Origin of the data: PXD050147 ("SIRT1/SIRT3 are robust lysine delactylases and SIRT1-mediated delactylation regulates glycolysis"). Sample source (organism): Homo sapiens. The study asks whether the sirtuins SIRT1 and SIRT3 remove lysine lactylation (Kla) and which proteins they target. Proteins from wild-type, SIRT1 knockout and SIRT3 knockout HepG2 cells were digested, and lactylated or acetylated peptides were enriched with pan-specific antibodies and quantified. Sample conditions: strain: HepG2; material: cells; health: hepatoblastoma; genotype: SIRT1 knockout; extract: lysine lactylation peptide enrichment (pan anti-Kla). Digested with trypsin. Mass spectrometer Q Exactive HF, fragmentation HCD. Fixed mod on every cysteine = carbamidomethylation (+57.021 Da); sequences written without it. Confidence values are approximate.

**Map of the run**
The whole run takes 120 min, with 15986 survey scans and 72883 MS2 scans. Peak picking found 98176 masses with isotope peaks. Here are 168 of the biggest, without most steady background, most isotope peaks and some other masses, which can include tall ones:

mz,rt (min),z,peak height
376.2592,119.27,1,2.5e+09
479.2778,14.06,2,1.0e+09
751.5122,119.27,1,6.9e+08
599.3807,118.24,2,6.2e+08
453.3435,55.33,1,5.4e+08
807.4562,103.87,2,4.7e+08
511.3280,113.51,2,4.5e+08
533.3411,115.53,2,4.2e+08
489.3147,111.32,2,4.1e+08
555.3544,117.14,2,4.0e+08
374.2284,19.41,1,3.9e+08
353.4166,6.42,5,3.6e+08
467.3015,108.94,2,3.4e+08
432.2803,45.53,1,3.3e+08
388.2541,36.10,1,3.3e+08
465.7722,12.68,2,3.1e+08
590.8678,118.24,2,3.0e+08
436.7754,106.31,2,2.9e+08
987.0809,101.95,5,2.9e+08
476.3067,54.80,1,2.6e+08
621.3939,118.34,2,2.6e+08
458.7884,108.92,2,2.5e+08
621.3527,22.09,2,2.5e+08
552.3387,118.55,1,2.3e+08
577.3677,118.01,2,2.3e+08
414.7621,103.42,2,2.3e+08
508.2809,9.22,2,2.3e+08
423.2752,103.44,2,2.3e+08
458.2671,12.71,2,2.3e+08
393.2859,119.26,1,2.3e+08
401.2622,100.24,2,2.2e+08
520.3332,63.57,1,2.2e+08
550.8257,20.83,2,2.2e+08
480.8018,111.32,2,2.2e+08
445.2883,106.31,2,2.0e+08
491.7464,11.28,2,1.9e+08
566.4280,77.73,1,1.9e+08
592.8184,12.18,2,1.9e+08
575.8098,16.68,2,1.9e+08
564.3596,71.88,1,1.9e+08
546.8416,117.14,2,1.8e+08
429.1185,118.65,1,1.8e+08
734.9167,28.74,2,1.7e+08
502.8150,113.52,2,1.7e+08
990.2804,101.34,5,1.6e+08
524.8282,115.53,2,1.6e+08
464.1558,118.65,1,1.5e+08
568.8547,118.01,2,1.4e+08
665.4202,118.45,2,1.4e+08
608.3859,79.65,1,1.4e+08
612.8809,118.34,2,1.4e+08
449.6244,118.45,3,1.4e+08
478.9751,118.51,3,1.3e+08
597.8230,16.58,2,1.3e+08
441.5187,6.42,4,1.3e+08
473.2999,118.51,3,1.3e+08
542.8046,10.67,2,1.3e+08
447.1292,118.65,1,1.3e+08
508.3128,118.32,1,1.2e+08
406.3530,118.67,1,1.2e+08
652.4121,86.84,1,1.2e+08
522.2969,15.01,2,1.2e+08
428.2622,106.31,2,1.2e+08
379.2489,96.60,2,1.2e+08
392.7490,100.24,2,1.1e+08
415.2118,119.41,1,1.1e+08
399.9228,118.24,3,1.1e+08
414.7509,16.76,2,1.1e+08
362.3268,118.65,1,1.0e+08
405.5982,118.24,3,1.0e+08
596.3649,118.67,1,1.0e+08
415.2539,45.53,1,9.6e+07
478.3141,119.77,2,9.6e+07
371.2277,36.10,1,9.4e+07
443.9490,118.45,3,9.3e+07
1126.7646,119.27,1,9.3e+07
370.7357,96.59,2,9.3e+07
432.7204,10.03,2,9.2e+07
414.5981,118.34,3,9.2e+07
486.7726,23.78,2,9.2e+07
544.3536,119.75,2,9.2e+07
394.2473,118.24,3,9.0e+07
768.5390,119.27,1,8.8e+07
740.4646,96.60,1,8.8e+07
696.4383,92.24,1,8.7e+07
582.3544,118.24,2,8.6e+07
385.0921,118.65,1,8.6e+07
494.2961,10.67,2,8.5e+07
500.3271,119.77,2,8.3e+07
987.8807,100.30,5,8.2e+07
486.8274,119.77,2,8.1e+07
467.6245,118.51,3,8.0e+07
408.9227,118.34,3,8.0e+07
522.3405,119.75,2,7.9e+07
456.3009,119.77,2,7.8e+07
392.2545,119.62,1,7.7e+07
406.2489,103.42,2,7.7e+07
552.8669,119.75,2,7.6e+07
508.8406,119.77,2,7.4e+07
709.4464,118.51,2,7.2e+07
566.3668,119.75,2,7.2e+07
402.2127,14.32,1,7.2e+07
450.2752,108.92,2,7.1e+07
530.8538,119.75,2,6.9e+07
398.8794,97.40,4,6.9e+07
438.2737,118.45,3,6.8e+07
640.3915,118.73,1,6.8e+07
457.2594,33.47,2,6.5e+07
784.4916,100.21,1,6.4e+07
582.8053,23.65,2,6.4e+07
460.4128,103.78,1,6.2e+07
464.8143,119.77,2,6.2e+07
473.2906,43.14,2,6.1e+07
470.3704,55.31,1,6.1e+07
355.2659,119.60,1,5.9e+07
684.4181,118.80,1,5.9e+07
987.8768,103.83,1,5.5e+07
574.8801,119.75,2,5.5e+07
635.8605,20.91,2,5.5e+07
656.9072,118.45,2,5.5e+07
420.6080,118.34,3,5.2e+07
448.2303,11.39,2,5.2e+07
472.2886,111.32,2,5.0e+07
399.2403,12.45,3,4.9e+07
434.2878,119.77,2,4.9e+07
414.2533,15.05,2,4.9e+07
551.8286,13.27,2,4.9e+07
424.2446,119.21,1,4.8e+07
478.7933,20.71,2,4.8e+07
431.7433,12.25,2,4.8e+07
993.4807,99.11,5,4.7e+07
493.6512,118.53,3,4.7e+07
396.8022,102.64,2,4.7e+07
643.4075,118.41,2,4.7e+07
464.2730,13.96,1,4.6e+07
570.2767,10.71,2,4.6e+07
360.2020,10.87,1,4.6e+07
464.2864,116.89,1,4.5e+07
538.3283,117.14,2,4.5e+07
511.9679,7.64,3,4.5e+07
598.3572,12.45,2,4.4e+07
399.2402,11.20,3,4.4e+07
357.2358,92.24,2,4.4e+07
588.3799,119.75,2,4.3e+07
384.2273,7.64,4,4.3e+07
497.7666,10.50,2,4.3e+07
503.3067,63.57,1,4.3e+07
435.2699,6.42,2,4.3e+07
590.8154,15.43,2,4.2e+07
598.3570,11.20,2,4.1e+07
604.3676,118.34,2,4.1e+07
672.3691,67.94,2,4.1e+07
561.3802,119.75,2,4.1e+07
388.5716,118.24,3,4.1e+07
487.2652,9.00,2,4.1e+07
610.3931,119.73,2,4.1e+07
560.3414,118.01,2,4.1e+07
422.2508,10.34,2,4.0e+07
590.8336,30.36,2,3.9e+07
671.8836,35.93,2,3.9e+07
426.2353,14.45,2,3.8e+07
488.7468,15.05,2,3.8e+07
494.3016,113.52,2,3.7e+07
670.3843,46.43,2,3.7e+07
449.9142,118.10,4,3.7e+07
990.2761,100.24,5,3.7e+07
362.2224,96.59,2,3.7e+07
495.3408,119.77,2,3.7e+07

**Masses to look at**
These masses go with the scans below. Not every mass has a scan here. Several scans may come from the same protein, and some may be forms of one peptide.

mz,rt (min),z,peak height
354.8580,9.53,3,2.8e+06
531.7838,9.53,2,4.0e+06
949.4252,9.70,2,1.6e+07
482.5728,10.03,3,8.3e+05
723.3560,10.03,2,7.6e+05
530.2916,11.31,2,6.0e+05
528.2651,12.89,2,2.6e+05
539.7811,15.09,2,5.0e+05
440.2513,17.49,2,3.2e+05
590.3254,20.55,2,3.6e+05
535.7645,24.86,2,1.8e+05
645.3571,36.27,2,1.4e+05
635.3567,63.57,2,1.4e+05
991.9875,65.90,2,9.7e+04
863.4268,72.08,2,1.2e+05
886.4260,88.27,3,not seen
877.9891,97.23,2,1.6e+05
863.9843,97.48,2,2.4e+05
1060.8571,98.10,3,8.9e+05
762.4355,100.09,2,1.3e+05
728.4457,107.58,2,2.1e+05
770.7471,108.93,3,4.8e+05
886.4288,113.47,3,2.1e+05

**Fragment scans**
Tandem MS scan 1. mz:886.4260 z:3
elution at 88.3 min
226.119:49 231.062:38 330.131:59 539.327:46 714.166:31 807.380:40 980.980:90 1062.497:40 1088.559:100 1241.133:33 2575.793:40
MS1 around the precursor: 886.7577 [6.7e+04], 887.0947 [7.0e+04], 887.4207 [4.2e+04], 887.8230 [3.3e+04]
Fragment assignments: 807.380 (y6), 1088.559 (y9 +PAL), 980.980 (y16(2+)), 1062.497 (y17(2+) +Y), 231.062 (b2 +DD), 330.131 (b3 +V), 226.119 (internal PQ)
Top hit: DDVFGYPQQFEDKPALSK(+72.02)TEDR (long shot)
Protein: Ubiquitin carboxyl-terminal hydrolase 9X (USP9X, Q93008), if the peptide is right

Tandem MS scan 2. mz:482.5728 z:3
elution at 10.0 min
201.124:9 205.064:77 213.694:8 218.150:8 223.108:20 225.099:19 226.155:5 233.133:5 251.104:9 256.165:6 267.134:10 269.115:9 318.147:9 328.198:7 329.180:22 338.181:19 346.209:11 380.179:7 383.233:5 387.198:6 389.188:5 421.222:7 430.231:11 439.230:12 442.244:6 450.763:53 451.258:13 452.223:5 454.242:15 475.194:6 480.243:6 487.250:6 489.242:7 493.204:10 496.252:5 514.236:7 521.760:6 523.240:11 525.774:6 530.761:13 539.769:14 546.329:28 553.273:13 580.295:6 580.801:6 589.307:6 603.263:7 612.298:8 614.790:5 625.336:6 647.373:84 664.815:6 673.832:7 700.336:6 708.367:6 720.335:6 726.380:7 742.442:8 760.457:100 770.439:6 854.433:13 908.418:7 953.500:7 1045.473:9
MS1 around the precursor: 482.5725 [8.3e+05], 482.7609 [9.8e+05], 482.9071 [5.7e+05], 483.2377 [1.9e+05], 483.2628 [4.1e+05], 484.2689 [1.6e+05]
Fragment assignments: 269.115 (y2 +YS), 493.204 (y4 +HS), 720.335 (y6 +VQ), 908.418 (y8 +ST), 1045.473 (y9 +H), 523.240 (y9(2+)), 673.832 (y11(2+) +TK(+72.02)), 201.124 (b2 +VT), 625.336 (b5 +K(+72.02)HS), 726.380 (b6 +T), 953.500 (b8 +VQ), 589.307 (b10(2+) +HS), 251.104 (y2-H2O), 475.194 (y4-H2O), 603.263 (y5-H2O), 514.236 (y9-H2O(2+)), 614.790 (y10-NH3(2+)), 664.815 (y11-H2O(2+)), 383.233 (b3-H2O), 708.367 (b6-H2O), 580.295 (b10-H2O(2+)), 580.801 (b10-H2O(2+) iso1)
Top hit: VTK(+72.02)HSTVQHSYS (likely)
Protein: Desmoglein-2 (DSG2, Q14126), if the peptide is right

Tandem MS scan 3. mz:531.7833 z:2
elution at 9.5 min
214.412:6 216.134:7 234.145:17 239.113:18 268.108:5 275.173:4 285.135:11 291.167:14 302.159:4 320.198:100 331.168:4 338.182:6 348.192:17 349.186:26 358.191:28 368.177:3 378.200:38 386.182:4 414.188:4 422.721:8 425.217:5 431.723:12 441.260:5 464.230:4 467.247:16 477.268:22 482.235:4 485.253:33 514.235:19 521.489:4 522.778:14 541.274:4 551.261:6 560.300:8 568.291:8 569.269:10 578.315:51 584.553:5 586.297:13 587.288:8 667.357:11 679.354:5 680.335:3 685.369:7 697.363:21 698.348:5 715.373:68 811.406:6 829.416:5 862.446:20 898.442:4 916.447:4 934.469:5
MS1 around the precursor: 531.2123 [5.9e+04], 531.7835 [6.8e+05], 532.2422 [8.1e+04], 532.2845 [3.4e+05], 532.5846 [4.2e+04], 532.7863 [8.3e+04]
Fragment assignments: 234.145 (y2 +SK), 291.167 (y3 +G), 378.200 (y4 +S), 477.268 (y5 +V), 578.315 (y6 +T), 715.373 (y7 +H), 358.191 (y7(2+)), 862.446 (y8 +F), 431.723 (y8(2+)), 348.192 (b2 +K(+72.02)F), 485.253 (b3 +H), 586.297 (b4 +T), 685.369 (b5 +V), 829.416 (b7 +SG), 916.447 (b8 +S), 216.134 (y2-H2O), 560.300 (y6-H2O), 697.363 (y7-H2O), 698.348 (y7-NH3), 349.186 (y7-H2O(2+)), 422.721 (y8-H2O(2+)), 331.168 (b2-NH3), 467.247 (b3-H2O), 568.291 (b4-H2O), 569.269 (b4-NH3), 285.135 (b4-NH3(2+)), 667.357 (b5-H2O), 811.406 (b7-H2O), 898.442 (b8-H2O), 320.198 (a2), 522.778 (parent-H2O(2+)), 239.113 (internal HT), 338.182 (internal HTV), 386.182 (internal FHT), 425.217 (internal HTVS)
Top hit: K(+72.02)FHTVSGSK (likely)
Protein: Heterogeneous nuclear ribonucleoprotein A/B (HNRNPAB, Q99729), if the peptide is right

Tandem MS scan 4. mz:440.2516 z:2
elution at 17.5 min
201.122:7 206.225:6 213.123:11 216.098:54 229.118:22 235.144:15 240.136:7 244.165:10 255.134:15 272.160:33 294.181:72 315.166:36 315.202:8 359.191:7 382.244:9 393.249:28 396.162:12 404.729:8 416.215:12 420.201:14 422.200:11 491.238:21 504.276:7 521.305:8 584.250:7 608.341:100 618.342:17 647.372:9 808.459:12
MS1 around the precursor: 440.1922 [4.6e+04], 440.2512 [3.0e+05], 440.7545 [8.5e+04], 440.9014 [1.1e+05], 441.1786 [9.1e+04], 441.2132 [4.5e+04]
Fragment assignments: 294.181 (y2 +FK), 393.249 (y3 +V), 521.305 (y4 +Q), 608.341 (y5 +S), 808.459 (y6 +K(+72.02)), 404.729 (y6(2+)), 272.160 (b2 +AK(+72.02)), 359.191 (b3 +S), 504.276 (y4-NH3), 255.134 (b2-NH3), 244.165 (a2), 216.098 (internal SQ), 315.166 (internal SQV), 416.215 (internal K(+72.02)SQ)
Top hit: AK(+72.02)SQVFK (very likely)
Protein: SH3 domain-containing protein 19 (SH3D19, Q5HYK7)

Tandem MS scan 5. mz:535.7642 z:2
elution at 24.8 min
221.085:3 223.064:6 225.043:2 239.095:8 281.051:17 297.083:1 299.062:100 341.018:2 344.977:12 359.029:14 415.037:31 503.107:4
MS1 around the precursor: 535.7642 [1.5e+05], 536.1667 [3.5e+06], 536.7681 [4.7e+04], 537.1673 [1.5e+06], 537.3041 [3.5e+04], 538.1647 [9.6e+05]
Fragment assignments: -
Top hit: ATYDK(+72.02)LCK (long shot)
Protein: Small ribosomal subunit protein eS25 (RPS25, P62851), if the peptide is right

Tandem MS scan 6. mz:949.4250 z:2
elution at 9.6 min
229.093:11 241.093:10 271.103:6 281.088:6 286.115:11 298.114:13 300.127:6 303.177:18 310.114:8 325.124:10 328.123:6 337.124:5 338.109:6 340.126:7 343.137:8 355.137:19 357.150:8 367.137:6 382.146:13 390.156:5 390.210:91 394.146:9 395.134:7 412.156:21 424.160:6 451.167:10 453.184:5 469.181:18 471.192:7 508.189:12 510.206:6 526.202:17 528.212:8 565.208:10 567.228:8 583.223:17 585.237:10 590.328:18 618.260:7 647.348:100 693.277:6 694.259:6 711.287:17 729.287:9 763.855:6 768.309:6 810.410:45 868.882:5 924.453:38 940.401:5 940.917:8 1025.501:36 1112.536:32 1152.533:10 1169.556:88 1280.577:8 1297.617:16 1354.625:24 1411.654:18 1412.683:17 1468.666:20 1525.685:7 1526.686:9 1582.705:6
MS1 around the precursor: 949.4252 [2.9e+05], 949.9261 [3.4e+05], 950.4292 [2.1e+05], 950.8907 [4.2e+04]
Fragment assignments: 303.177 (y2 +QR), 390.210 (y3 +S), 590.328 (y4 +K(+72.02)), 647.348 (y5 +G), 810.410 (y6 +Y), 924.453 (y7 +N), 1025.501 (y8 +T), 1112.536 (y9 +S), 1169.556 (y10 +G), 1297.617 (y11 +Q), 1354.625 (y12 +G), 1411.654 (y13 +G), 1468.666 (y14 +G), 1525.685 (y15 +G), 1582.705 (y16 +G), 729.287 (b11), 1152.533 (y10-NH3), 1280.577 (y11-NH3), 868.882 (y19-NH3(2+)), 241.093 (b4-H2O), 298.114 (b5-H2O), 355.137 (b6-H2O), 412.156 (b7-H2O), 469.181 (b8-H2O), 526.202 (b9-H2O), 583.223 (b10-H2O), 711.287 (b11-H2O), 768.309 (b12-H2O), 940.917 (parent-NH3(2+)), 229.093 (internal GGGG), 1526.686 (y15 iso1)
Top hit: GSGGGGGGGGQGSTNYGK(+72.02)SQR (likely)
Protein: a variant or close relative of Heterogeneous nuclear ribonucleoprotein A/B (HNRNPAB, Q99729), if the peptide is right

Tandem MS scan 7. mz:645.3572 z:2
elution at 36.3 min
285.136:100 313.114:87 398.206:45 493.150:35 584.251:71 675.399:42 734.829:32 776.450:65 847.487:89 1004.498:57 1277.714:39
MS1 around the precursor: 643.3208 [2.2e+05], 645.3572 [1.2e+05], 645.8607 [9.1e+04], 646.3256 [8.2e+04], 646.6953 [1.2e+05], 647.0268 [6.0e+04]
Fragment assignments: 675.399 (y6), 776.450 (y7 +T), 847.487 (y8 +A), 313.114 (b3-NH3)
Top hit: QSNLATGLSK(+72.02)AK (long shot); else QSNLATGLSKAK(+72.02) (long shot)
Localization is not certain.
Protein: SH3 domain-containing protein 19 (SH3D19, Q5HYK7), if the peptide is right

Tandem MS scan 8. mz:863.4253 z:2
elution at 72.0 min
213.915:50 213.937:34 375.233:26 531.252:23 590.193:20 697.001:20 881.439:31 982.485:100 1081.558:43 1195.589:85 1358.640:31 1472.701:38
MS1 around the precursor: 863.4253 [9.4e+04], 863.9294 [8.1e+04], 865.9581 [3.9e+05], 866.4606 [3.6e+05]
Fragment assignments: 375.233 (y2 +K(+72.02)R), 881.439 (y6), 982.485 (y7 +T), 1081.558 (y8 +V), 1195.589 (y9 +N), 1358.640 (y10 +Y), 1472.701 (y11 +N), 531.252 (b5)
Top hit: GPVNYNVTTEFEK(+72.02)R (very likely)
Protein: GPALPP motifs-containing protein 1 (GPALPP1, Q8IXQ4)

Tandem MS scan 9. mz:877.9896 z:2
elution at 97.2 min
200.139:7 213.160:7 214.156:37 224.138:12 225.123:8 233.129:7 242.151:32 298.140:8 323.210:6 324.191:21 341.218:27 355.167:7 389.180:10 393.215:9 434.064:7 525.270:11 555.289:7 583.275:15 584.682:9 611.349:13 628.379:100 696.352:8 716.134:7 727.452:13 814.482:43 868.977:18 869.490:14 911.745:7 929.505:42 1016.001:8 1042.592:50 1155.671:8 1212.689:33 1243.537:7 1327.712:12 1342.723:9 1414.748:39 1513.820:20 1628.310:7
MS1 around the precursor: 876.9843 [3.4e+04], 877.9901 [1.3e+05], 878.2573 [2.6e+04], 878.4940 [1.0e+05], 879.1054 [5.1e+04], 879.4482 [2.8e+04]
Fragment assignments: 628.379 (y5), 727.452 (y6 +V), 814.482 (y7 +S), 929.505 (y8 +D), 1042.592 (y9 +L), 1155.671 (y10 +L), 1212.689 (y11 +G), 1327.712 (y12 +D), 1414.748 (y13 +S), 1513.820 (y14 +V), 242.151 (b2 +QL), 341.218 (b3 +V), 611.349 (y5-NH3), 224.138 (b2-H2O), 225.123 (b2-NH3), 323.210 (b3-H2O), 324.191 (b3-NH3), 525.270 (b5-H2O), 583.275 (b6-NH3), 696.352 (b7-NH3), 214.156 (a2), 868.977 (parent-H2O(2+)), 869.490 (parent-NH3(2+)), 213.160 (internal LV)
Top hit: QLVSDGLLDSVPGVK(+72.02)R (very likely)
Protein: BEN domain-containing protein 3 (BEND3, Q5T5X7)

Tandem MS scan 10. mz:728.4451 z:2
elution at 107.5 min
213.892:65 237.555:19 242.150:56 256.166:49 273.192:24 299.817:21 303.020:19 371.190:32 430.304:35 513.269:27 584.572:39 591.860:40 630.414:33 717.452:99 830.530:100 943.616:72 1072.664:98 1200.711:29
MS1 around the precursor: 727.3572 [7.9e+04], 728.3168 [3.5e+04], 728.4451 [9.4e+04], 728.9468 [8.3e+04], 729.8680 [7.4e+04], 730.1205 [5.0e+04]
Fragment assignments: 430.304 (y4), 630.414 (y5 +K(+72.02)), 717.452 (y6 +S), 830.530 (y7 +L), 943.616 (y8 +L), 1072.664 (y9 +E), 1200.711 (y10 +Q), 256.166 (b3 +AAL), 513.269 (b5 +QE), 591.860 (y10-H2O(2+)), 242.150 (internal LQ), 371.190 (internal LQE)
Top hit: AALQELLSK(+72.02)GLIK (likely)
Protein: Small ribosomal subunit protein eS25 (RPS25, P62851), if the peptide is right

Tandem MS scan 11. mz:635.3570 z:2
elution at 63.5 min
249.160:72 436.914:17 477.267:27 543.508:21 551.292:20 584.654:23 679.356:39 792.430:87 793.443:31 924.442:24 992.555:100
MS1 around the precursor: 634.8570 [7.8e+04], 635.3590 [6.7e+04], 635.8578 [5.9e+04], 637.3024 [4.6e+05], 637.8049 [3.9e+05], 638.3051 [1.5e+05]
Fragment assignments: 551.292 (y4), 679.356 (y5 +Q), 792.430 (y6 +L), 992.555 (y7 +K(+72.02)), 477.267 (b3 +YIK(+72.02)), 249.160 (a2)
Top hit: YIK(+72.02)LQNVYR picked at isotope +1 (very likely)
Protein: NEDD8-activating enzyme E1 regulatory subunit (NAE1, Q13564)

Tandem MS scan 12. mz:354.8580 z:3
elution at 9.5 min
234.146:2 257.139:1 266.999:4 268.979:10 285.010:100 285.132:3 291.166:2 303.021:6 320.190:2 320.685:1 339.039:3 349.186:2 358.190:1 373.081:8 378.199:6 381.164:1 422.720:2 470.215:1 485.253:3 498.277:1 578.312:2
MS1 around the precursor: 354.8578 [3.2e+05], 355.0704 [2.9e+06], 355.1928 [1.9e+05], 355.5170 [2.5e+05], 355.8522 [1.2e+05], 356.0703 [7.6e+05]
Fragment assignments: 234.146 (y2 +SK), 291.166 (y3 +G), 378.199 (y4 +S), 578.312 (y6 +TV), 358.190 (y7(2+) +H), 485.253 (b3 +K(+72.02)FH), 422.720 (y8-H2O(2+)), 349.186 (parent-NH3(3+))
Top hit: K(+72.02)FHTVSGSK (toss-up)
Protein: Heterogeneous nuclear ribonucleoprotein A/B (HNRNPAB, Q99729), if the peptide is right

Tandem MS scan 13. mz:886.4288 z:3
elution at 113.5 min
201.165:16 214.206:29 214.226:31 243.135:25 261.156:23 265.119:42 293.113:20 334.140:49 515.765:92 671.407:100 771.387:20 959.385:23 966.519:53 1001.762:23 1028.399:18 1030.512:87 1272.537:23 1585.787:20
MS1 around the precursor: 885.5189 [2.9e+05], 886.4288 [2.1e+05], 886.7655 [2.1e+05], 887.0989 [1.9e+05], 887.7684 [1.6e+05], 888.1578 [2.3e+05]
Fragment assignments: 261.156 (y2 +NK), 671.407 (y5 +PK(+72.02)L), 1030.512 (y8 +PM(+15.99)D), 515.765 (y8(2+)), 1585.787 (y13), 293.113 (b2 +EY), 959.385 (b8), 1272.537 (b11 +IEA), 966.519 (y8-CH4SO), 265.119 (a2), 243.135 (internal EI), 334.140 (internal FGE)
Top hit: EYFGEFGEIEAIELPM(+15.99)DPK(+72.02)LNK (toss-up)
Protein: Heterogeneous nuclear ribonucleoprotein A/B (HNRNPAB, Q99729), if the peptide is right

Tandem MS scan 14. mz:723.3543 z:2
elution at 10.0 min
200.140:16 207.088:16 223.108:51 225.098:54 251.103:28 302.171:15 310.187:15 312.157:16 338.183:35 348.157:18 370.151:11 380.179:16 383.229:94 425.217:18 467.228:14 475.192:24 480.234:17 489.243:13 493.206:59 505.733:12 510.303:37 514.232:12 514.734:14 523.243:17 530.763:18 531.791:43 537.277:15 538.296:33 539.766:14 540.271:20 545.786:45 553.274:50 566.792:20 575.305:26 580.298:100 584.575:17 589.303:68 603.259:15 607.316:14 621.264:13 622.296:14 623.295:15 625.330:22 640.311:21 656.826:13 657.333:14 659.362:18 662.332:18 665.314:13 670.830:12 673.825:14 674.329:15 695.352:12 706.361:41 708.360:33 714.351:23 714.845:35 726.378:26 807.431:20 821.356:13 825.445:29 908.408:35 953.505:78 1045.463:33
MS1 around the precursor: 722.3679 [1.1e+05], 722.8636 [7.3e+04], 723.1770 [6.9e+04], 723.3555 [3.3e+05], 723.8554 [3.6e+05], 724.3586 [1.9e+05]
Fragment assignments: 493.206 (y4), 621.264 (y5 +Q), 908.408 (y8 +STV), 1045.463 (y9 +H), 523.243 (y9(2+)), 623.295 (y10(2+) +K(+72.02)), 673.825 (y11(2+) +T), 538.296 (b4), 625.330 (b5 +S), 726.378 (b6 +T), 825.445 (b7 +V), 953.505 (b8 +Q), 545.786 (b9(2+) +H), 589.303 (b10(2+) +S), 670.830 (b11(2+) +Y), 251.103 (y2-H2O), 475.192 (y4-H2O), 603.259 (y5-H2O), 514.232 (y9-H2O(2+)), 665.314 (y11-NH3(2+)), 383.229 (b3-H2O), 607.316 (b5-H2O), 708.360 (b6-H2O), 807.431 (b7-H2O), 537.277 (b9-NH3(2+)), 580.298 (b10-H2O(2+)), 510.303 (a4), 714.351 (parent-H2O(2+)), 714.845 (parent-NH3(2+)), 207.088 (internal HS-H2O), 225.098 (internal HS), 302.171 (internal TK(+72.02)), 310.187 (internal K(+72.02)H-CO), 338.183 (internal K(+72.02)H), 425.217 (internal K(+72.02)HS), 514.734 (y9-H2O(2+) iso1), 674.329 (y11(2+) iso1)
Top hit: VTK(+72.02)HSTVQHSYS (likely)
Protein: Desmoglein-2 (DSG2, Q14126), if the peptide is right

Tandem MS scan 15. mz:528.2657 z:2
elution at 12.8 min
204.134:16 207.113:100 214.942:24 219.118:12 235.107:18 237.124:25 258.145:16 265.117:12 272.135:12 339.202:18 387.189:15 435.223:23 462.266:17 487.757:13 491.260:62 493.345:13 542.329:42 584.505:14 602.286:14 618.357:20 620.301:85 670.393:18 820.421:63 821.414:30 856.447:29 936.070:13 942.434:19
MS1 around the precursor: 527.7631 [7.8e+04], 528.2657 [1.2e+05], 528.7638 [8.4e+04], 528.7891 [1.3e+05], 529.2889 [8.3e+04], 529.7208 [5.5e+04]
Fragment assignments: 491.260 (y4), 620.301 (y5 +E), 820.421 (y6 +K(+72.02)), 235.107 (b2 +SF), 435.223 (b3 +K(+72.02)), 272.135 (y2-NH3), 237.124 (y4-H2O(2+)), 602.286 (y5-H2O), 207.113 (a2)
Top hit: SFK(+72.02)ETTNR picked at isotope +1 (toss-up)
Protein: Protein Jade-3 (JADE3, Q92613), if the peptide is right

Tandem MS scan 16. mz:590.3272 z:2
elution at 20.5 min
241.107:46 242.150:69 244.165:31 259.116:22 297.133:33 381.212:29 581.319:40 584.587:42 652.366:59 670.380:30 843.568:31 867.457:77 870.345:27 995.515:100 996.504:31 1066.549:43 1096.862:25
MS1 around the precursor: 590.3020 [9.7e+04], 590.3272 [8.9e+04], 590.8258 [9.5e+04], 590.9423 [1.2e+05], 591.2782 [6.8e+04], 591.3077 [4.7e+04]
Fragment assignments: 381.212 (y3 +AYK), 652.366 (y5 +AK(+72.02)), 867.457 (y7 +SQ), 995.515 (y9 +GA), 1066.549 (y10 +A), 242.150 (b3 +LAG)
Top hit: LAGASQAK(+72.02)AYK (very likely)
Protein: SH3 domain-containing protein 19 (SH3D19, Q5HYK7)

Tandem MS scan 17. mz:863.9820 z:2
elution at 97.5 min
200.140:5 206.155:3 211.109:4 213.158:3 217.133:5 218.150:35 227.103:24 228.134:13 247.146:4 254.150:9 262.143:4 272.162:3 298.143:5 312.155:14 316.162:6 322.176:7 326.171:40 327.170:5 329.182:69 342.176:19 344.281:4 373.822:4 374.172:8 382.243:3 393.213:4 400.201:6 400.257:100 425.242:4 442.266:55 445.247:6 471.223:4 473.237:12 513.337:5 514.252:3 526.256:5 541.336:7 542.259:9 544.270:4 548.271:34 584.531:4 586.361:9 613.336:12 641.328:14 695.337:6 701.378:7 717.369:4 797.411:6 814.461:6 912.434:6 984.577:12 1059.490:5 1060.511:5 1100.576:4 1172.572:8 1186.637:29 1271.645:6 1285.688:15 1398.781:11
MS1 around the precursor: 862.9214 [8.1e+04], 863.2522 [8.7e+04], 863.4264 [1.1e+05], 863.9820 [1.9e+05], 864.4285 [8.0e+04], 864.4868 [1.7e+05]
Fragment assignments: 400.257 (y4), 586.361 (y6 +SV), 701.378 (y7 +D), 814.461 (y8 +L), 984.577 (y10 +GL), 1186.637 (y12 +SD), 1285.688 (y13 +V), 1398.781 (y14 +L), 329.182 (b2 +K(+72.02)Q), 442.266 (b3 +L), 541.336 (b4 +V), 382.243 (y4-H2O), 312.155 (b2-NH3), 425.242 (b3-NH3), 513.337 (a4), 213.158 (internal LV), 254.150 (internal VPG)
Top hit: K(+72.02)QLVSDGLLDSVPGVK (very likely)
Protein: BEN domain-containing protein 3 (BEND3, Q5T5X7)

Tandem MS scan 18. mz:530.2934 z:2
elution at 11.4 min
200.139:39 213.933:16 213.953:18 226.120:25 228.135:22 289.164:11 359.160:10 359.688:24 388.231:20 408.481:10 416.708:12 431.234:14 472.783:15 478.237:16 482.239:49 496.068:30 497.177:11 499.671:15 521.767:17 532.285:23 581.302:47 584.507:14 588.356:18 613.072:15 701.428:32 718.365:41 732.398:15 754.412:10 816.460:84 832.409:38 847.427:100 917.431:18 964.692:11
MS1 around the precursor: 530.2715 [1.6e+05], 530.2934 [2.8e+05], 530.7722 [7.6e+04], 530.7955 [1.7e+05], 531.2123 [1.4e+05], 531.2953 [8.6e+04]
Fragment assignments: 289.164 (y2 +NR), 388.231 (y3 +V), 588.356 (y4 +K(+72.02)), 701.428 (y5 +L), 816.460 (y6 +D), 472.783 (y7(2+) +K), 359.160 (b3 +DKD), 226.120 (b2-H2O), 754.412 (b6-NH3)
Top hit: DKDLK(+72.02)VNR (very likely)
Protein: GPALPP motifs-containing protein 1 (GPALPP1, Q8IXQ4)

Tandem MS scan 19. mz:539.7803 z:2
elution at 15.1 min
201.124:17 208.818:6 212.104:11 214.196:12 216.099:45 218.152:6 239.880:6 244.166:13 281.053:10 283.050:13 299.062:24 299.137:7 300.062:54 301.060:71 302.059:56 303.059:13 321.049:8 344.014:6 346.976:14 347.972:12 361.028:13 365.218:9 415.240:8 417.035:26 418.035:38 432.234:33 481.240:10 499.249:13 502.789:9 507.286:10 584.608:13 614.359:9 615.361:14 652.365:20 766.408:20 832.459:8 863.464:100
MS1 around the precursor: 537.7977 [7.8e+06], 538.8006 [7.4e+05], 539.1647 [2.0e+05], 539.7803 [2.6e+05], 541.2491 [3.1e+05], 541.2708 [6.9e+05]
Fragment assignments: 218.152 (y2 +AK), 365.218 (y3 +F), 652.365 (y5 +SK(+72.02)), 766.408 (y6 +N), 863.464 (y7 +P), 432.234 (y7(2+)), 216.099 (b2 +SQ), 201.124 (y2-NH3), 299.137 (internal PNS), 499.249 (internal PNSK(+72.02))
Top hit: SQPNSK(+72.02)FAK (very likely)
Protein: Protein Jade-3 (JADE3, Q92613)

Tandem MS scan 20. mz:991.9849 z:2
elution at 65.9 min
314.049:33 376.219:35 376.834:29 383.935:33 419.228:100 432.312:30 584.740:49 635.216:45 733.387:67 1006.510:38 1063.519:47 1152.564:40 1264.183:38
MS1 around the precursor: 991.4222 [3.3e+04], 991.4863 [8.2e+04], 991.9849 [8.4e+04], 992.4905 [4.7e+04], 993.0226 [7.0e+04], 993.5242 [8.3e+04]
Fragment assignments: 376.219 (y3 +TQK), 733.387 (y7), 1006.510 (y9 +SW), 419.228 (b3 +FAK(+72.02)), 1063.519 (b10)
Top hit: FAK(+72.02)SNGLEGSWSGNVTQK picked at isotope +1 (long shot); else FAK(+72.02)SN(+0.98)GLEGSWSGNVTQK (long shot)
The extra dalton could be deamidation or an isotope peak.
Protein: Protein Jade-3 (JADE3, Q92613), if the peptide is right

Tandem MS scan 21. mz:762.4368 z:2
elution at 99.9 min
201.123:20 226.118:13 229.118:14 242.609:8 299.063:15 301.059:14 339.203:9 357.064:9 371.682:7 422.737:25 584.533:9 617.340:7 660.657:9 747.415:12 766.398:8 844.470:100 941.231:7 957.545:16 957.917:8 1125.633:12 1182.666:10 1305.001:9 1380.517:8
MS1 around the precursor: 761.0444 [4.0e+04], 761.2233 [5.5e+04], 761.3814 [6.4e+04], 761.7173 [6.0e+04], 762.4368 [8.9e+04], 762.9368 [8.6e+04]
Fragment assignments: 747.415 (y6), 844.470 (y7 +P), 422.737 (y7(2+)), 957.545 (y8 +L), 1125.633 (y10 +PA), 1182.666 (y11 +G), 229.118 (b2 +DL), 201.123 (a2), 226.118 (internal GPA), 339.203 (internal IGPA)
Top hit: DLIGPALPPGFK(+72.02)AR (toss-up)
Protein: GPALPP motifs-containing protein 1 (GPALPP1, Q8IXQ4), if the peptide is right

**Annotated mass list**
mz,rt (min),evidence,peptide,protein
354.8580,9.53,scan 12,K(+72.02)FHTVSGSK (only a guess),"HNRNPAB, if the peptide is right"
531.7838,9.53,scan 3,K(+72.02)FHTVSGSK (uncertain),"HNRNPAB, if the peptide is right"
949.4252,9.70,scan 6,GSGGGGGGGGQGSTNYGK(+72.02)SQR (uncertain),"a variant or close relative of HNRNPAB, if the peptide is right"
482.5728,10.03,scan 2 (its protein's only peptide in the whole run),VTK(+72.02)HSTVQHSYS (uncertain),"DSG2, if the peptide is right (rests on one peptide)"
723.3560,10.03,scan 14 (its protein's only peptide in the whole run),VTK(+72.02)HSTVQHSYS (uncertain),"DSG2, if the peptide is right (rests on one peptide)"
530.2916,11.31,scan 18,DKDLK(+72.02)VNR,GPALPP1
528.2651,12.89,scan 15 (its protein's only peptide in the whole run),SFK(+72.02)ETTNR picked at isotope +1 (only a guess),"JADE3, if the peptide is right (rests on one peptide)"
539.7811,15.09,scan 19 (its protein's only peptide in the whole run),SQPNSK(+72.02)FAK,JADE3 (rests on one peptide)
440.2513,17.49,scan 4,AK(+72.02)SQVFK,SH3D19
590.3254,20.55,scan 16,LAGASQAK(+72.02)AYK,SH3D19
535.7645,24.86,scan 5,ATYDK(+72.02)LCK (only a guess),"RPS25, if the peptide is right"
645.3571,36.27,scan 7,QSNLATGLSK(+72.02)AK (only a guess),"SH3D19, if the peptide is right"
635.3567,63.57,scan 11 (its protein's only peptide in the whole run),YIK(+72.02)LQNVYR picked at isotope +1,NAE1 (rests on one peptide)
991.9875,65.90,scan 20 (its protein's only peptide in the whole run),FAK(+72.02)SNGLEGSWSGNVTQK picked at isotope +1 (only a guess),"JADE3, if the peptide is right (rests on one peptide)"
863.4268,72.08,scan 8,GPVNYNVTTEFEK(+72.02)R,GPALPP1
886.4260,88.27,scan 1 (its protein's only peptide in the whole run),DDVFGYPQQFEDKPALSK(+72.02)TEDR (only a guess),"USP9X, if the peptide is right (rests on one peptide)"
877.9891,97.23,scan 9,QLVSDGLLDSVPGVK(+72.02)R,BEND3
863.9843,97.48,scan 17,K(+72.02)QLVSDGLLDSVPGVK,BEND3
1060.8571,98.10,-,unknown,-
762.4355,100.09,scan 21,DLIGPALPPGFK(+72.02)AR (only a guess),"GPALPP1, if the peptide is right"
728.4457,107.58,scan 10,AALQELLSK(+72.02)GLIK (uncertain),"RPS25, if the peptide is right"
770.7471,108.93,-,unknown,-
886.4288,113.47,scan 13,EYFGEFGEIEAIELPM(+15.99)DPK(+72.02)LNK (only a guess),"HNRNPAB, if the peptide is right"

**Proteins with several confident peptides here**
- Scans 4 and 16: 2 peptides of SH3 domain-containing protein 19 (SH3D19, Q5HYK7). These scans cover residues 170-180 and 387-393 of its 790 residues. Scan 7 may belong here too.
- Scans 8 and 18: 2 peptides of GPALPP motifs-containing protein 1 (GPALPP1, Q8IXQ4). These scans cover residues 154-167 and 304-311 of its 340 residues. Scan 21 may belong here too.
- Scans 9 and 17: 2 peptides of BEN domain-containing protein 3 (BEND3, Q5T5X7). These scans cover residues 58-74 of its 828 residues.